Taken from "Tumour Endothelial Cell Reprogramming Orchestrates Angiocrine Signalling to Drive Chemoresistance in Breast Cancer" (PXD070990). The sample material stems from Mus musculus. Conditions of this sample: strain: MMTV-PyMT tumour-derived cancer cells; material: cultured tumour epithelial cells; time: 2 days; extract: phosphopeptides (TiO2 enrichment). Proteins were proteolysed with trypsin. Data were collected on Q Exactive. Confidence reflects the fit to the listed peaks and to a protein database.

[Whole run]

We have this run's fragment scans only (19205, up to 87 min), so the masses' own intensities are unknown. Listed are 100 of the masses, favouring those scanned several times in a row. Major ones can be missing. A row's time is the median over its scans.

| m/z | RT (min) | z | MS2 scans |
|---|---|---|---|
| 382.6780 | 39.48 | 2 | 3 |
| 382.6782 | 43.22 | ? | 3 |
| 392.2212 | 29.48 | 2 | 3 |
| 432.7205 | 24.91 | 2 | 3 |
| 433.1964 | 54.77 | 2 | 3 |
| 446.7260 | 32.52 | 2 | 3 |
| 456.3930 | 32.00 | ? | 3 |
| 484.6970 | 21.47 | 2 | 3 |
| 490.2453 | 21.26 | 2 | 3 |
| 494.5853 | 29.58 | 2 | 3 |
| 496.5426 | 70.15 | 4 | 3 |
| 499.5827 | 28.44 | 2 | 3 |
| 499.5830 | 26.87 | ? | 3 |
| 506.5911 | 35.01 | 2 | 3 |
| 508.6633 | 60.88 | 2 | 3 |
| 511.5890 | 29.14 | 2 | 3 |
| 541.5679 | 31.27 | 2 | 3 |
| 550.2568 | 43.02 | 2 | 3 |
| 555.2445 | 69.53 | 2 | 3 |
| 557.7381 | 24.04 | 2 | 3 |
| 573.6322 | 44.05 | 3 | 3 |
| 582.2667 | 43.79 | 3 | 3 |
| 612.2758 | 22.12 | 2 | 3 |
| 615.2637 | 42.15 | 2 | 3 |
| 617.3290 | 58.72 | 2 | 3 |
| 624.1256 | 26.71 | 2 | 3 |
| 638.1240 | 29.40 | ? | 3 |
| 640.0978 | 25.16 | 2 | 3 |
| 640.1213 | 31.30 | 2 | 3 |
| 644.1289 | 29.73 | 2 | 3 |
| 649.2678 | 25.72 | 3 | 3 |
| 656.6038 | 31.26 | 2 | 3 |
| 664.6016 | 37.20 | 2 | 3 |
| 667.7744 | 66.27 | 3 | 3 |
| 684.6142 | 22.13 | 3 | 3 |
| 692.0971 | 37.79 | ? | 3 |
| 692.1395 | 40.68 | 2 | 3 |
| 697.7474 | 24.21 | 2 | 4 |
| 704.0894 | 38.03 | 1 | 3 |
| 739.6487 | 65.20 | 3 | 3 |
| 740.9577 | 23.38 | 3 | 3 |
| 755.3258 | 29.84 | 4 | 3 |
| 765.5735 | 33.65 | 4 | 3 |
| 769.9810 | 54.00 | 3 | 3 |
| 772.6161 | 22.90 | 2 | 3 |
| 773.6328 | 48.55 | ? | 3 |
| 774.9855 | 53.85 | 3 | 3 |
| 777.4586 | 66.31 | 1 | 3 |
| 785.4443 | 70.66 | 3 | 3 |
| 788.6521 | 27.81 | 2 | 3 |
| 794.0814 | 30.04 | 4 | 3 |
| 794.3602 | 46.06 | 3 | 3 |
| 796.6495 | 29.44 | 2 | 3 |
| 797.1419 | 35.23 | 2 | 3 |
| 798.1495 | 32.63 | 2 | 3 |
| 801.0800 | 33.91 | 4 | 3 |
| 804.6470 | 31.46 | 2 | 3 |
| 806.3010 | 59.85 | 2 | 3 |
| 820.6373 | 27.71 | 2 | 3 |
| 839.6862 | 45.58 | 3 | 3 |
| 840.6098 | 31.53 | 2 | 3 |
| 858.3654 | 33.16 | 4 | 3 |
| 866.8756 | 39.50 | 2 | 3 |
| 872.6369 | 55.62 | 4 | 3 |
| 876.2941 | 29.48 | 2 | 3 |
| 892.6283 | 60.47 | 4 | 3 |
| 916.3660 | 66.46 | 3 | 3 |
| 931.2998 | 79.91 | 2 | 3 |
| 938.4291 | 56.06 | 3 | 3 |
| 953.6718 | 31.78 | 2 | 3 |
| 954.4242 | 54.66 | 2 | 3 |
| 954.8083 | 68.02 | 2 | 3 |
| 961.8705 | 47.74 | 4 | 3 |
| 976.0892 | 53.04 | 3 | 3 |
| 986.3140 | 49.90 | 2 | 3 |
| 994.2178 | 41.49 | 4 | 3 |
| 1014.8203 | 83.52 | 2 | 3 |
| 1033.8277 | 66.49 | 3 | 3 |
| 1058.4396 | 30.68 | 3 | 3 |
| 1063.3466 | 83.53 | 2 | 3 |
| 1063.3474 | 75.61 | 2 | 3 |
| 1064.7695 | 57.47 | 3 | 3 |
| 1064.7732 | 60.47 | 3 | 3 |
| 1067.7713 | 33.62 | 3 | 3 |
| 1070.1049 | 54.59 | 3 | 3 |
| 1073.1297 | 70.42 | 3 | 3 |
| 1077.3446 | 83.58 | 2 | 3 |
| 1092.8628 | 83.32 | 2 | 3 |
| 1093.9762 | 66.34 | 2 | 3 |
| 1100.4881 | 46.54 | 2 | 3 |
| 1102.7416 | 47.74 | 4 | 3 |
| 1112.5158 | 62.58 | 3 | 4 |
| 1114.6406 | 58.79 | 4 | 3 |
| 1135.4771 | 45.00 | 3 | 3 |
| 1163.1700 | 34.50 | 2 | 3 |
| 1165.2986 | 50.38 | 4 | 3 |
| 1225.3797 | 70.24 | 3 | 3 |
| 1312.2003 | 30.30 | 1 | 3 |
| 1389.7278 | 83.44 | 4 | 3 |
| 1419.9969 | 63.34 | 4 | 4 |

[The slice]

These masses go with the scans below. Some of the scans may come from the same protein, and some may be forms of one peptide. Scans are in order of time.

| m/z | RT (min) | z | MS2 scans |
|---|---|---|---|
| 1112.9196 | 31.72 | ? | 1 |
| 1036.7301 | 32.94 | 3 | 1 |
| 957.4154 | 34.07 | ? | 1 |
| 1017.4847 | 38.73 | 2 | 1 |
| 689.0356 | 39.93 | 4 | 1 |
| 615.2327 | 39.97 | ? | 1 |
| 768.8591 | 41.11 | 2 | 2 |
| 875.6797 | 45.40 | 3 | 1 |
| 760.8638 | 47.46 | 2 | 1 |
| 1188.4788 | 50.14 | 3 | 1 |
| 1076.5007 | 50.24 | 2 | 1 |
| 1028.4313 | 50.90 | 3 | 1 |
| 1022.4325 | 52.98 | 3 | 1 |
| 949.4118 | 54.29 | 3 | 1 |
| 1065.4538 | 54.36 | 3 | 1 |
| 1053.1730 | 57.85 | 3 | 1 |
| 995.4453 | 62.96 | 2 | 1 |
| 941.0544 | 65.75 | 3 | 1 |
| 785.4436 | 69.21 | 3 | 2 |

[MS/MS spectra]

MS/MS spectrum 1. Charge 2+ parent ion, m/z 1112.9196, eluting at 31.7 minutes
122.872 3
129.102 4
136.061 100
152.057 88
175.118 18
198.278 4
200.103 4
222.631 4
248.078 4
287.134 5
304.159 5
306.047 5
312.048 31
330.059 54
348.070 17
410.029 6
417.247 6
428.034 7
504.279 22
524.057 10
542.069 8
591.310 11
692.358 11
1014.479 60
Assigned peaks: 175.118 [y1 +R], 304.159 [y2 +E], 417.247 [y3 +L], 504.279 [y4 +S], 591.310 [y5 +S], 692.358 [y6 +T], 200.103 [b2 +AQ], 287.134 [b3 +S]
Candidates:
  AQSNGSGNGSDS(ph)EM(ox)DTSSLER (low)
  AQSNGSGNGS(ph)DSEM(ox)DTSSLER (very low)
  AQSNGS(ph)GNGSDSEM(ox)DTSSLER (very low)
The fragments leave the site open.

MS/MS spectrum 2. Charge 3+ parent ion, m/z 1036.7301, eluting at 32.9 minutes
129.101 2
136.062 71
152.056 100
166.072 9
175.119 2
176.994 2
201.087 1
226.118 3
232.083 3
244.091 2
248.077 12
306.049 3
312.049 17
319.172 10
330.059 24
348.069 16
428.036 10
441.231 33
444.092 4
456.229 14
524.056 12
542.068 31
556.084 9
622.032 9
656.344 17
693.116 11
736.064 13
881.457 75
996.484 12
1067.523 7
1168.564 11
Assigned peaks: 175.119 [y1 +R], 319.172 [y3 +SG], 456.229 [y4 +H], 656.344 [y6 +SL], 881.457 [y8 +PQ], 441.231 [y8^2], 996.484 [y9 +D], 1067.523 [y10 +A], 1168.564 [y11 +T]
Candidates:
  EM(ox)QDKAES(ph)ES(ph)DGQAEETADPQSLHSGR (fairly high)

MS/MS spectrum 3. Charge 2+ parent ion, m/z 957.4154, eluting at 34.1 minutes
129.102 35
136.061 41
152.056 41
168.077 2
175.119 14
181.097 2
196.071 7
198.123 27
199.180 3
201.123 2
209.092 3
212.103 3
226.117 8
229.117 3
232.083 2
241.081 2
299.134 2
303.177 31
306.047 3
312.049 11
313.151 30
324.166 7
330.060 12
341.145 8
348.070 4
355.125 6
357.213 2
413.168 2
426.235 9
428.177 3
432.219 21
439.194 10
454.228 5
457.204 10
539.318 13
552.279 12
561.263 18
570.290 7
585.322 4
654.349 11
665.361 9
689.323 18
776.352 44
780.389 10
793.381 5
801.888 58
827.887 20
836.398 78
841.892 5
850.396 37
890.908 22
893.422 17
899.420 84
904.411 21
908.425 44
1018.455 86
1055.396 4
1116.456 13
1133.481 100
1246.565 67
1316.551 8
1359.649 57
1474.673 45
Assigned peaks: 175.119 [y1 +R], 303.177 [y2 +Q], 432.219 [y3 +E], 561.263 [y4 +E], 689.323 [y5 +Q], 776.352 [y6 +S], 904.411 [y7 +Q], 1018.455 [y8 +N], 1133.481 [y9 +D], 1246.565 [y10 +L], 1359.649 [y11 +L], 1474.673 [y12 +D], 801.888 [y13^2 +K], 1116.456 [y9-NH3], 793.381 [y13-NH3^2], 836.398 [y14-H3PO4^2], 457.204 [b5-H3PO4], 570.290 [b6-H3PO4], 908.425 [prec-H3PO4^2], 201.123 [internal-DL-CO], 229.117 [internal-DL], 357.213 [internal-KDL]
Candidates:
  GSS(ph)KDLLDNQSQEEQR (fairly high)
  GS(ph)SKDLLDNQSQEEQR (very low)
The fragments leave the site open.

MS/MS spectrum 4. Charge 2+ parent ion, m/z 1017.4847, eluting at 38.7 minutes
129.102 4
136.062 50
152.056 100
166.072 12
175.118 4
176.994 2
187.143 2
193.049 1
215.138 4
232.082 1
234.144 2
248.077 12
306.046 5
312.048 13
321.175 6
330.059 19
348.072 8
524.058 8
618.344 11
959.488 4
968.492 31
Assigned peaks: 234.144 [y2 +SK], 321.175 [y3 +S], 618.344 [y6 +PSL], 215.138 [b2 +TL], 129.102 [y1-H2O], 187.143 [a2], 968.492 [prec-H3PO4^2]
Candidates:
  TLLSETSSQSSKS(ph)PSLSSK (very low)
  TLLSETSSQSS(ph)KSPSLSSK (very low)
  TLLSETSSQS(ph)SKSPSLSSK (very low)
  TLLSETSS(ph)QSSKSPSLSSK (very low)
The fragments leave the site open.

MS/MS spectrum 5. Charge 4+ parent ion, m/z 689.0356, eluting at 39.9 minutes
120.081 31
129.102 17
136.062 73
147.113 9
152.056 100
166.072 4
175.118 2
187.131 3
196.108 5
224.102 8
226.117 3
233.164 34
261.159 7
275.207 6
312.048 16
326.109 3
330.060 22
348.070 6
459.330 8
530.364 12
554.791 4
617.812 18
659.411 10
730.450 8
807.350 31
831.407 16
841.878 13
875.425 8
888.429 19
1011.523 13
Assigned peaks: 147.113 [y1 +K], 275.207 [y2 +K], 459.330 [y4 +AL], 530.364 [y5 +A], 659.411 [y6 +E], 730.450 [y7 +A], 261.159 [b2 +FI], 875.425 [b7], 129.102 [y1-H2O], 233.164 [a2], 120.081 [imm. F]
Candidates:
  FIDKDQQPS(ph)GS(ph)EGEDDDAEAALKK (fairly high)

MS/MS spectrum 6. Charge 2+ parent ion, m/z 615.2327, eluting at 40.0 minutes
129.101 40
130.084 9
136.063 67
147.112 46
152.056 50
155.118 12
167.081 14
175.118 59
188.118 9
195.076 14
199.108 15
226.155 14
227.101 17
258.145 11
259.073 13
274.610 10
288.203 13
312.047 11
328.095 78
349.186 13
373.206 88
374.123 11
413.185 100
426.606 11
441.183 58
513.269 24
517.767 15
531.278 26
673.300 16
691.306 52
Assigned peaks: 147.112 [y1 +K], 373.206 [y3 +PE], 531.278 [y5 +GT], 691.306 [y6 +C(cam)], 259.073 [b2 +(pyro)-QM(ox)], 129.101 [y1-H2O], 130.084 [y1-NH3], 258.145 [y2-H2O], 513.269 [y5-H2O], 673.300 [y6-H2O], 195.076 [b2-CH4SO], 328.095 [b3-H3PO4], 441.183 [b4-H3PO4], 199.108 [internal-TP], 227.101 [internal-PE]
Candidates:
  (pyro)-QM(ox)S(ph)LC(cam)GTPEK (high)

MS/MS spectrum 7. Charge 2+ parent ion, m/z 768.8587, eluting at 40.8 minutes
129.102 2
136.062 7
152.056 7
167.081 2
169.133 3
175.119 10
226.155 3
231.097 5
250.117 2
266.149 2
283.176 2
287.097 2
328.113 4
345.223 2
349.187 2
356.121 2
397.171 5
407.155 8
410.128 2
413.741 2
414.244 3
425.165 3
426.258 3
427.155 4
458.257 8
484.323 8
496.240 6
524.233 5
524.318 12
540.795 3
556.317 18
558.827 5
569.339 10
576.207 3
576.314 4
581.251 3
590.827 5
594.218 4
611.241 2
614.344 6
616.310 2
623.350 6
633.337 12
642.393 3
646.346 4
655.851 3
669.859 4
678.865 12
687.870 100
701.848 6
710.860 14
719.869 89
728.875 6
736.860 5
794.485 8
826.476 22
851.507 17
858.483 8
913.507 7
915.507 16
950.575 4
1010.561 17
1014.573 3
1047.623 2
Assigned peaks: 175.119 [y1 +R], 633.337 [y5], 858.483 [y7 +PK], 915.507 [y8 +G], 458.257 [y8^2], 1014.573 [y9 +V], 556.317 [y10^2 +P], 569.339 [y5-CH4SO], 616.310 [y5-NH3], 794.485 [y7-CH4SO], 851.507 [y8-CH4SO], 426.258 [y8-CH4SO^2], 950.575 [y9-CH4SO], 1047.623 [y10-CH4SO], 524.318 [y10-CH4SO^2], 590.827 [y11-H3PO4^2], 328.113 [b3-H3PO4], 425.165 [b4-H3PO4], 524.233 [b5-H3PO4], 581.251 [b6-H3PO4], 231.097 [a2], 719.869 [prec-H3PO4^2], 736.860 [prec-CH4SO^2], 283.176 [internal-GPK]
Candidates:
  (ac)-SES(ph)PVGPKPTM(ox)LR (high)

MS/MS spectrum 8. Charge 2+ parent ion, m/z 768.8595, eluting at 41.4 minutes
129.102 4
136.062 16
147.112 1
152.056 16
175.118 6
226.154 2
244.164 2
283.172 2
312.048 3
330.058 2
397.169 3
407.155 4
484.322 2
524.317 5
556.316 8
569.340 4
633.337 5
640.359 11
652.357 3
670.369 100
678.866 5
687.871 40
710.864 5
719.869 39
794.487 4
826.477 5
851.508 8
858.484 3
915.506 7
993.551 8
Assigned peaks: 175.118 [y1 +R], 633.337 [y5], 858.484 [y7 +PK], 915.506 [y8 +G], 556.316 [y10^2 +PV], 569.340 [y5-CH4SO], 794.487 [y7-CH4SO], 851.508 [y8-CH4SO], 524.317 [y10-CH4SO^2], 719.869 [prec-H3PO4^2]
Candidates:
  (ac)-S(ph)ESPVGPKPTM(ox)LR (low)
  (ac)-SES(ph)PVGPKPTM(ox)LR (low)
The fragments leave the site open.

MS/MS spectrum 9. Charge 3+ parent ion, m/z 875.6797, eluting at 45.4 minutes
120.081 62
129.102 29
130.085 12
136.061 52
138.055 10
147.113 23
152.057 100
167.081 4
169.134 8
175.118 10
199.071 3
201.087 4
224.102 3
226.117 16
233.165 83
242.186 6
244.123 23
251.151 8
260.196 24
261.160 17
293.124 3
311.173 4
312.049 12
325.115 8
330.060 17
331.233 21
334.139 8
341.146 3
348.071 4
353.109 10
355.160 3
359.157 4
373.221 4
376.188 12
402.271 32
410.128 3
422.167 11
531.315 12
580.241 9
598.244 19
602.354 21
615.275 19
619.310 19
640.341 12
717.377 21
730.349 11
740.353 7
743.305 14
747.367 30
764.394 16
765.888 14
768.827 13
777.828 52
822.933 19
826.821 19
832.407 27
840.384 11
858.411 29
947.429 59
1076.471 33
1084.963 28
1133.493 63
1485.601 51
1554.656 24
Against scan 5, this peptide measures about 128.10 Da lighter. The peaks in common include scan 5's b2 and y1. Shifted by that mass: scan 5's y4 to 331.233 (y3 here), y5 to 402.271 (y4 here), y6 to 531.315 (y5 here), y7 to 602.354 (y6 here).
Assigned peaks: 147.113 [y1 +K], 260.196 [y2 +L], 331.233 [y3 +A], 402.271 [y4 +A], 531.315 [y5 +E], 602.354 [y6 +A], 717.377 [y7 +D], 832.407 [y8 +D], 947.429 [y9 +D], 1076.471 [y10 +E], 1133.493 [y11 +G], 261.160 [b2 +FI], 376.188 [b3 +D], 619.310 [b5 +KD], 747.367 [b6 +Q], 129.102 [y1-H2O], 130.085 [y1-NH3], 242.186 [y2-H2O], 826.821 [y16-H3PO4^2], 730.349 [b6-NH3], 233.165 [a2], 201.087 [internal-AE], 226.117 [internal-QP], 359.157 [internal-DKD], 120.081 [imm. F]
Candidates:
  FIDKDQQPS(ph)GS(ph)EGEDDDAEAALK (high)

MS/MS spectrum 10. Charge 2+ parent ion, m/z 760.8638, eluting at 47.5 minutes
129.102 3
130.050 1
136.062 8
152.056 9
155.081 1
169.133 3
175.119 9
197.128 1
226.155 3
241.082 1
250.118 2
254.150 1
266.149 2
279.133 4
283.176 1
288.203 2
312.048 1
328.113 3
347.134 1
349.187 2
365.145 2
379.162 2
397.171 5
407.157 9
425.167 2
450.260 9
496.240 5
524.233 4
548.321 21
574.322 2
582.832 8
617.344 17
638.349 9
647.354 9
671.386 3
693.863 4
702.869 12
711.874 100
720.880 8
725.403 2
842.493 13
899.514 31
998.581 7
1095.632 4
Compared with scan 7, this peptide measures about 15.99 Da lighter. Shared peaks include scan 7's y1. Shifted by that mass, divided by the ion's charge: that scan's y5 to 617.344, y7 to 842.493, y8 to 899.514, y8^2 to 450.260, y9 to 998.581.
Assigned peaks: 175.119 [y1 +R], 288.203 [y2 +L], 617.344 [y5 +PTM], 842.493 [y7 +PK], 899.514 [y8 +G], 450.260 [y8^2], 998.581 [y9 +V], 1095.632 [y10 +P], 548.321 [y10^2], 130.050 [b1 +(ac)-S], 582.832 [y11-H3PO4^2], 647.354 [y12-H3PO4^2], 241.082 [b2-H2O], 328.113 [b3-H3PO4], 425.167 [b4-H3PO4], 524.233 [b5-H3PO4], 711.874 [prec-H3PO4^2], 155.081 [internal-GP], 169.133 [internal-PV-CO], 197.128 [internal-PV], 226.155 [internal-PK], 254.150 [internal-PVG], 283.176 [internal-GPK]
Candidates:
  (ac)-SES(ph)PVGPKPTMLR (high)

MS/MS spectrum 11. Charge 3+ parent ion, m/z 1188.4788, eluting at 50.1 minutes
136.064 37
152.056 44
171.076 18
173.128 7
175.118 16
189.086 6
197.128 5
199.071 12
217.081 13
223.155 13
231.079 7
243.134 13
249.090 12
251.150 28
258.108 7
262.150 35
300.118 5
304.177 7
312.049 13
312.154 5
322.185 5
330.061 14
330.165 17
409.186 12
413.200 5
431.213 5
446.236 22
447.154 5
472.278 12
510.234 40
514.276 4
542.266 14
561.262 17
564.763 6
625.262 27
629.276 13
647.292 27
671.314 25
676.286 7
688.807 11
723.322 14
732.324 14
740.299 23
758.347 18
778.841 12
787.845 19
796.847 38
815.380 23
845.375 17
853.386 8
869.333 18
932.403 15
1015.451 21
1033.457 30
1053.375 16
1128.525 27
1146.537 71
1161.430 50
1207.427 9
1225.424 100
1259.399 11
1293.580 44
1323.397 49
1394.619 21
Assigned peaks: 175.118 [y1 +R], 262.150 [y2 +S], 409.186 [y3 +M(ox)], 510.234 [y4 +T], 625.262 [y5 +D], 869.333 [y7 +ED], 1323.397 [y11], 251.150 [b2 +HL], 322.185 [b3 +A], 542.266 [b5 +GY], 671.314 [b6 +E], 758.347 [b7 +S], 845.375 [b8 +S], 932.403 [b9 +S], 1033.457 [b10 +T], 1146.537 [b11 +L], 1293.580 [b12 +M(ox)], 647.292 [b12^2], 1394.619 [b13 +T], 446.236 [y4-CH4SO], 561.262 [y5-CH4SO], 676.286 [y6-CH4SO], 1053.375 [y9-H3PO4], 1225.424 [y11-H3PO4], 1259.399 [y11-CH4SO], 304.177 [b3-H2O], 1015.451 [b10-H2O], 1128.525 [b11-H2O], 564.763 [b11-H2O^2], 688.807 [b13-H2O^2], 732.324 [b14-H2O^2], 796.847 [b15-H2O^2], 853.386 [b16-H2O^2], 223.155 [a2], 514.276 [a5], 171.076 [internal-ST-H2O], 189.086 [internal-ST], 199.071 [internal-ES-H2O], 217.081 [internal-ES], 231.079 [internal-M(ox)T-H2O], 243.134 [internal-EL], 249.090 [internal-M(ox)T], 312.154 [internal-SEL-H2O], 330.165 [internal-SEL], 431.213 [internal-TSEL]
Candidates:
  HLAGYESSSTLM(ox)TSELESTSLGDS(ph)DEDDTM(ox)SR (high)

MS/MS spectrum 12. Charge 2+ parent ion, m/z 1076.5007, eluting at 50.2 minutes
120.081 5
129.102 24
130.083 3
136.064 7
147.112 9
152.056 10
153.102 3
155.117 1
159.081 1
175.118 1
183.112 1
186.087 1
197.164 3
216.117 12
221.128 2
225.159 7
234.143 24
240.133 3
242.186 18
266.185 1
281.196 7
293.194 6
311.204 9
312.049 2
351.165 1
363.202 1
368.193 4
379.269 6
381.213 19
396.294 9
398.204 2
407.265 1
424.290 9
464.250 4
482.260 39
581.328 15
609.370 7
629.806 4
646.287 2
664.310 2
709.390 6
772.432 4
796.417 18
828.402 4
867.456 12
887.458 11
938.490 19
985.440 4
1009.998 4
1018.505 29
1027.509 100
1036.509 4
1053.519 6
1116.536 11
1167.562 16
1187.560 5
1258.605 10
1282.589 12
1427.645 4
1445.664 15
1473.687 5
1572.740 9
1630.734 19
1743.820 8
Assigned peaks: 147.112 [y1 +K], 234.143 [y2 +S], 381.213 [y3 +F], 482.260 [y4 +T], 581.328 [y5 +V], 709.390 [y6 +Q], 796.417 [y7 +S], 867.456 [y8 +A], 938.490 [y9 +A], 1053.519 [y10 +D], 1167.562 [y11 +N], 1282.589 [y12 +D], 1445.664 [y13 +Y], 1630.734 [y15 +GQ], 1743.820 [y16 +I], 242.186 [b2 +KL], 985.440 [b8], 129.102 [y1-H2O], 363.202 [y3-H2O], 464.250 [y4-H2O], 1427.645 [y13-H2O], 225.159 [b2-NH3], 311.204 [b3-H3PO4], 424.290 [b4-H3PO4], 609.370 [b6-H3PO4], 772.432 [b7-H3PO4], 887.458 [b8-H3PO4], 1116.536 [b10-H3PO4], 1187.560 [b11-H3PO4], 1258.605 [b12-H3PO4], 629.806 [b12-H3PO4^2], 1473.687 [b14-H3PO4], 1027.509 [prec-H3PO4^2], 186.087 [internal-GQ], 120.081 [imm. F]
Candidates:
  KLS(ph)IGQYDNDAASQVTFSK (high)

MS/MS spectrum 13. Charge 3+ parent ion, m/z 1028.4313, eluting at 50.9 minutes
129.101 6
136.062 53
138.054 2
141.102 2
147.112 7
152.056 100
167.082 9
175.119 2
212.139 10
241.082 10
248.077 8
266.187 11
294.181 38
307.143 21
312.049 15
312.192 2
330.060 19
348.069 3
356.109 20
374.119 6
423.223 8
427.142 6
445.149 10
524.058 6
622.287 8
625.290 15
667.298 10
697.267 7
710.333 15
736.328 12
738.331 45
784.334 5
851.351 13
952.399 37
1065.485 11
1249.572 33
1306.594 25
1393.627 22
Assigned peaks: 147.112 [y1 +K], 307.143 [y2 +C(cam)], 622.287 [y5 +SDI], 736.328 [y6 +N], 851.351 [y7 +D], 952.399 [y8 +T], 1065.485 [y9 +L], 1249.572 [y11 +PS], 625.290 [y11^2], 1306.594 [y12 +G], 1393.627 [y13 +S], 374.119 [b3 +EED], 738.331 [b7], 129.101 [y1-H2O], 241.082 [b2-H2O], 356.109 [b3-H2O], 427.142 [b4-H2O], 710.333 [a7], 294.181 [internal-PPV]
Candidates:
  EEDAPPVPS(ph)PTSC(cam)TAASGPSLTDNSDIC(cam)K (low)
  EEDAPPVPSPTS(ph)C(cam)TAASGPSLTDNSDIC(cam)K (very low)
  EEDAPPVPSPTSC(cam)T(ph)AASGPSLTDNSDIC(cam)K (very low)
  EEDAPPVPSPT(ph)SC(cam)TAASGPSLTDNSDIC(cam)K (very low)
The fragments leave the site open.

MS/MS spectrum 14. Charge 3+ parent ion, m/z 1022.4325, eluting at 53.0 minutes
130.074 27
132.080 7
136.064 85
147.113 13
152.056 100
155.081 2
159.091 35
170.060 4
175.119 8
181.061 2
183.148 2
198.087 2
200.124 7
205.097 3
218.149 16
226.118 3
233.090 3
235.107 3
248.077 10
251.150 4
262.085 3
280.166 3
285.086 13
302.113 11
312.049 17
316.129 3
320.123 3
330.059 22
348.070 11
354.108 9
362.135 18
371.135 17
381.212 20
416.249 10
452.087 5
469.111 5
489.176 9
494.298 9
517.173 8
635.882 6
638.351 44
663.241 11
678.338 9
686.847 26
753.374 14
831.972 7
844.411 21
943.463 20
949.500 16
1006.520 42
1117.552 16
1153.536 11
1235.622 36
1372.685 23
Assigned peaks: 147.113 [y1 +K], 218.149 [y2 +A], 381.212 [y3 +Y], 494.298 [y4 +L], 638.351 [y6 +GS], 753.374 [y7 +D], 949.500 [y9 +PV], 1006.520 [y10 +G], 1235.622 [y12 +TQ], 1372.685 [y13 +H], 686.847 [y13^2], 943.463 [y18^2], 302.113 [b2 +WD], 469.111 [b3 +S(ph)], 1117.552 [y11-NH3], 678.338 [y13-NH3^2], 371.135 [b3-H3PO4], 663.241 [b5-H3PO4], 155.081 [internal-GP], 235.107 [internal-YA], 251.150 [internal-LH], 262.085 [internal-NM(ox)], 159.091 [imm. W]
Candidates:
  WDS(ph)YENM(ox)SADGEVLHTQGPVDGSLYAK (fairly high)

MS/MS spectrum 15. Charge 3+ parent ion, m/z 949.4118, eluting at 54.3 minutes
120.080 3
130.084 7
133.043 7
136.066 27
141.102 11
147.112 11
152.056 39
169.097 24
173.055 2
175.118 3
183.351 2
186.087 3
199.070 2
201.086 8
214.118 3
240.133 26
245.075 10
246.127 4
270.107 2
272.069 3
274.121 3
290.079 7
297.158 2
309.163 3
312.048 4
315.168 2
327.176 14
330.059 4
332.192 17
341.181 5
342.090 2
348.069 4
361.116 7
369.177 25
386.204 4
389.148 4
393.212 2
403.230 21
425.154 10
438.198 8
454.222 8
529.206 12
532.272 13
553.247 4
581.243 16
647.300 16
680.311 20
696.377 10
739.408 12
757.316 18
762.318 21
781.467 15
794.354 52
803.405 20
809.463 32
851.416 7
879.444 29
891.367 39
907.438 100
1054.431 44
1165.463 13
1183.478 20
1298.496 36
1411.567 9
Assigned peaks: 147.112 [y1 +K], 332.192 [y3 +GQ], 403.230 [y4 +A], 532.272 [y5 +E], 647.300 [y6 +D], 762.318 [y7 +D], 891.367 [y8 +E], 1054.431 [y9 +Y], 1183.478 [y10 +E], 1298.496 [y11 +D], 425.154 [b3 +RS(ph)T], 581.243 [b5 +GV], 680.311 [b6 +V], 794.354 [b7 +N], 907.438 [b8 +I], 454.222 [b8^2], 130.084 [y1-NH3], 315.168 [y3-NH3], 386.204 [y4-NH3], 1165.463 [y10-H2O], 327.176 [b3-H3PO4], 696.377 [b7-H3PO4], 809.463 [b8-H3PO4], 553.247 [a5], 879.444 [a8], 141.102 [internal-PA-CO], 169.097 [internal-PA], 186.087 [internal-GQ], 201.086 [internal-AE], 214.118 [internal-VN], 240.133 [internal-PAA], 245.075 [internal-DE], 246.127 [internal-C(cam)L-CO], 272.069 [internal-EC(cam)-H2O], 274.121 [internal-C(cam)L], 290.079 [internal-EC(cam)], 361.116 [internal-AEC(cam)], 369.177 [internal-PAAE], 389.148 [internal-C(cam)LD], 529.206 [internal-PAAEC(cam)], 133.043 [imm. C(cam)]
Candidates:
  RS(ph)TGVVNIPAAEC(cam)LDEYEDDEAGQK (medium)
  RST(ph)GVVNIPAAEC(cam)LDEYEDDEAGQK (very low)
The fragments leave the site open.

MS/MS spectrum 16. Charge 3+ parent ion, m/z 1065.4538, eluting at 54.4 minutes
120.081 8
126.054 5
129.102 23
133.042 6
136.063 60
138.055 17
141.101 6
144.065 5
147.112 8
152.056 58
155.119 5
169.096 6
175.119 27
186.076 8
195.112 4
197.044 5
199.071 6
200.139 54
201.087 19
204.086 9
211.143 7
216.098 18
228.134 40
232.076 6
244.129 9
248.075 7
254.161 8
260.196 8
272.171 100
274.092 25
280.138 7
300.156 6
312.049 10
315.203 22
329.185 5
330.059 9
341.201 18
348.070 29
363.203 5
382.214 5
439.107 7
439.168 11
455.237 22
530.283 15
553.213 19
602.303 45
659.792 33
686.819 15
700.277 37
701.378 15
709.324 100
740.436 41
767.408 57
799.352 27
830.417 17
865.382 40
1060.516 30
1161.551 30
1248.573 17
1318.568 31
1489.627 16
Assigned peaks: 175.119 [y1 +R], 272.171 [y2 +P], 439.168 [y3 +S(ph)], 553.213 [y4 +N], 700.277 [y5 +F], 799.352 [y6 +V], 228.134 [b2 +NI], 1318.568 [b11], 659.792 [b11^2], 709.324 [b12^2 +V], 254.161 [y2-H2O], 455.237 [y4-H3PO4], 602.303 [y5-H3PO4], 701.378 [y6-H3PO4], 830.417 [y7-H3PO4], 1060.516 [y9-H3PO4], 1161.551 [y10-H3PO4], 1248.573 [y11-H3PO4], 200.139 [a2], 201.087 [internal-EA], 232.076 [internal-AC(cam)], 300.156 [internal-VAE], 120.081 [imm. F], 133.042 [imm. C(cam)]
Candidates:
  NIIEATHM(ox)YDNVAEAC(cam)STTEEVFNS(ph)PR (high)

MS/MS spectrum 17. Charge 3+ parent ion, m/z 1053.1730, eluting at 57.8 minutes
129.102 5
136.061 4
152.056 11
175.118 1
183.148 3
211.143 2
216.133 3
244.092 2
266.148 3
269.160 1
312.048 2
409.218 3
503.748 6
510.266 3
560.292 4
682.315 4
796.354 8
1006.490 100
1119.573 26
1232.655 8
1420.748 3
Assigned peaks: 175.118 [y1 +R], 409.218 [y3 +FS], 682.315 [y6 +SGE], 796.354 [y7 +N], 1006.490 [y9 +PL], 503.748 [y9^2], 1119.573 [y10 +L], 560.292 [y10^2], 1232.655 [y11 +L], 216.133 [b2 +SK], 269.160 [b3-H2O], 510.266 [b6-H3PO4], 183.148 [internal-LP-CO], 211.143 [internal-LP], 244.092 [internal-DQ]
Candidates:
  SKAPGS(ph)PVSSLSADQASSSTLLPLNSGEFSR (low)
  SKAPGSPVS(ph)SLSADQASSSTLLPLNSGEFSR (very low)
  SKAPGSPVSS(ph)LSADQASSSTLLPLNSGEFSR (very low)
  SKAPGSPVSSLS(ph)ADQASSSTLLPLNSGEFSR (very low)
The fragments leave the site open.

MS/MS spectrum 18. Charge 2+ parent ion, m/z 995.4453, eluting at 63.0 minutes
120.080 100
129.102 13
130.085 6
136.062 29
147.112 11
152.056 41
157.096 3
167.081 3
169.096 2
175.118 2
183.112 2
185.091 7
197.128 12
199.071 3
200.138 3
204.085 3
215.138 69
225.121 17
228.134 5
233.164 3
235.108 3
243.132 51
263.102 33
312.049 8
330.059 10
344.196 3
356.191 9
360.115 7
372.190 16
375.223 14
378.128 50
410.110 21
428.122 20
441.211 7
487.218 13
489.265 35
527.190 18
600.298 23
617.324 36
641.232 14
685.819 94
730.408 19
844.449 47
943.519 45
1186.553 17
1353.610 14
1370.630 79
Assigned peaks: 147.112 [y1 +K], 375.223 [y3 +LD], 489.265 [y4 +N], 617.324 [y5 +Q], 730.408 [y6 +I], 844.449 [y7 +N], 943.519 [y8 +V], 1186.553 [y9 +Y(ph)], 1370.630 [y11 +PS], 685.819 [y11^2], 243.132 [b2 +EL], 129.102 [y1-H2O], 130.085 [y1-NH3], 600.298 [y5-NH3], 1353.610 [y11-NH3], 225.121 [b2-H2O], 372.190 [b3-H2O], 487.218 [b4-H2O], 215.138 [a2], 157.096 [internal-PS-CO], 167.081 [internal-PS-H2O], 185.091 [internal-PS], 200.138 [internal-NI-CO], 228.134 [internal-NI], 235.108 [internal-FD-CO], 263.102 [internal-FD], 356.191 [internal-NIQ], 378.128 [internal-FDD], 410.110 [internal-PSY(ph)-H2O], 428.122 [internal-PSY(ph)], 527.190 [internal-PSY(ph)V], 641.232 [internal-PSY(ph)VN], 120.080 [imm. F]
Candidates:
  ELFDDPSY(ph)VNIQNLDK (fairly high)

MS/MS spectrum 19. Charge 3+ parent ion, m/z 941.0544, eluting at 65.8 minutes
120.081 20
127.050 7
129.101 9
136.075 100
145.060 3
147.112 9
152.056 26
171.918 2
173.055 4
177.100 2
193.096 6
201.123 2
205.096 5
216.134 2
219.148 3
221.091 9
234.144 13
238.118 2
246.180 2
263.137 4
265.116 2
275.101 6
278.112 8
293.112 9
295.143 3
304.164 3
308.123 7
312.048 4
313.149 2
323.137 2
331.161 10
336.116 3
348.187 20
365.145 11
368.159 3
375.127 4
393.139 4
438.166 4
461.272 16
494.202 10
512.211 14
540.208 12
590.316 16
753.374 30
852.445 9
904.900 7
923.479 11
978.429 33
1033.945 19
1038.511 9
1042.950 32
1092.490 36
Assigned peaks: 147.112 [y1 +K], 234.144 [y2 +S], 348.187 [y3 +N], 461.272 [y4 +L], 590.316 [y5 +E], 753.374 [y6 +Y], 852.445 [y7 +V], 923.479 [y8 +A], 1038.511 [y9 +D], 129.101 [y1-H2O], 216.134 [y2-H2O], 331.161 [y3-NH3], 904.900 [y16-H3PO4^2], 978.429 [y17-H3PO4^2], 1042.950 [y18-H3PO4^2], 1092.490 [y19-H3PO4^2], 375.127 [b4-NH3], 177.100 [internal-GF-CO], 193.096 [internal-GY-CO], 205.096 [internal-GF], 221.091 [internal-GY], 263.137 [internal-VY], 265.116 [internal-YE-CO], 275.101 [internal-YE-H2O], 278.112 [internal-GYG], 293.112 [internal-YE], 304.164 [internal-GFV], 368.159 [internal-YGF], 120.081 [imm. F], 136.075 [imm. Y]
Candidates:
  NGYGFVEFEDS(ph)RDADDAVYELNSK as its M+1 isotope (fairly high)
  N(deam)GY(ph)GFVEFEDSRDADDAVYELNSK (very low)

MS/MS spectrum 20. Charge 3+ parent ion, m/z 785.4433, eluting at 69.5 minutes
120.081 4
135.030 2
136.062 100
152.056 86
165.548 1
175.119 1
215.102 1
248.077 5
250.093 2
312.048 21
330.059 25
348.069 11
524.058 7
Assigned peaks: 175.119 [y1 +R], 120.081 [imm. F]
Candidates:
  (ac)-MPAARGFPGLELSFPLLARLR (low)

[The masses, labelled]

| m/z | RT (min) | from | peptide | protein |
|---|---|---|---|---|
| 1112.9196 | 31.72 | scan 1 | AQSNGSGNGSDS(ph)EM(ox)DTSSLER (site uncertain) | Arhgap35 |
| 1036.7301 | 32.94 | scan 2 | EM(ox)QDKAES(ph)ES(ph)DGQAEETADPQSLHSGR | Eif4g3 |
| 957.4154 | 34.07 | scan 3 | GSS(ph)KDLLDNQSQEEQR (site uncertain) | Eif4g3 |
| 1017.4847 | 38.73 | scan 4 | TLLSETSSQSSKS(ph)PSLSSK (only a guess) | Usp24, if the peptide is right |
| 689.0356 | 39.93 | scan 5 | FIDKDQQPS(ph)GS(ph)EGEDDDAEAALKK | Thumpd1 |
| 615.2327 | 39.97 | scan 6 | (pyro)-QM(ox)S(ph)LC(cam)GTPEK | Usp24 |
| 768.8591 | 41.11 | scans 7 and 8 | (ac)-SES(ph)PVGPKPTM(ox)LR | Tns3 |
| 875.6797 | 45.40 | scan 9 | FIDKDQQPS(ph)GS(ph)EGEDDDAEAALK | Thumpd1 |
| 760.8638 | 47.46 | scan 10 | (ac)-SES(ph)PVGPKPTMLR | Tns3 |
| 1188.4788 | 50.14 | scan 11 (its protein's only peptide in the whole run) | HLAGYESSSTLM(ox)TSELESTSLGDS(ph)DEDDTM(ox)SR | Dvl2 (rests on one peptide) |
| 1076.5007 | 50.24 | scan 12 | KLS(ph)IGQYDNDAASQVTFSK | Tns3 |
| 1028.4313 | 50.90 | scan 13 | EEDAPPVPS(ph)PTSC(cam)TAASGPSLTDNSDIC(cam)K (site uncertain) | Eif4g3 |
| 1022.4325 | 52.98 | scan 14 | WDS(ph)YENM(ox)SADGEVLHTQGPVDGSLYAK | Tns3 |
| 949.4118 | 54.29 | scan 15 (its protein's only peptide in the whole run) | RS(ph)TGVVNIPAAEC(cam)LDEYEDDEAGQK (site uncertain) | Pawr (rests on one peptide) |
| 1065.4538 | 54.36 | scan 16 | NIIEATHM(ox)YDNVAEAC(cam)STTEEVFNS(ph)PR | Arhgap35 |
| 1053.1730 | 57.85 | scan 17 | SKAPGS(ph)PVSSLSADQASSSTLLPLNSGEFSR (only a guess) | Aspscr1, if the peptide is right |
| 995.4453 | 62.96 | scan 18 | ELFDDPSY(ph)VNIQNLDK | Shc1 |
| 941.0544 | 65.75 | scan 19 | NGYGFVEFEDS(ph)RDADDAVYELNSK as its M+1 isotope (modification uncertain) | Srsf6 |
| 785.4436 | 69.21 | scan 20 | (ac)-MPAARGFPGLELSFPLLARLR (only a guess) | Tnk2, if the peptide is right |

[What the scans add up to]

- Scans 1 and 16: 2 peptides of Rho GTPase-activating protein 35 (Arhgap35, Q91YM2). These scans cover residues 946-972 and 1125-1145 of its 1499 residues.
- Scans 2, 3 and 13: 3 peptides of Eukaryotic translation initiation factor 4 gamma 3 (Eif4g3, Q80XI3). These scans cover residues 306-334, 463-489 and 1149-1164 of its 1579 residues.
- Scans 5 and 9: 2 peptides of THUMP domain-containing protein 1 (Thumpd1, Q99J36). These scans cover residues 78-101 of its 350 residues.
- Scans 7, 8, 10, 12 and 14: 3 peptides of Tensin-3 (Tns3, Q5SSZ5). These scans cover residues 330-356, 767-785 and 892-904 of its 1440 residues.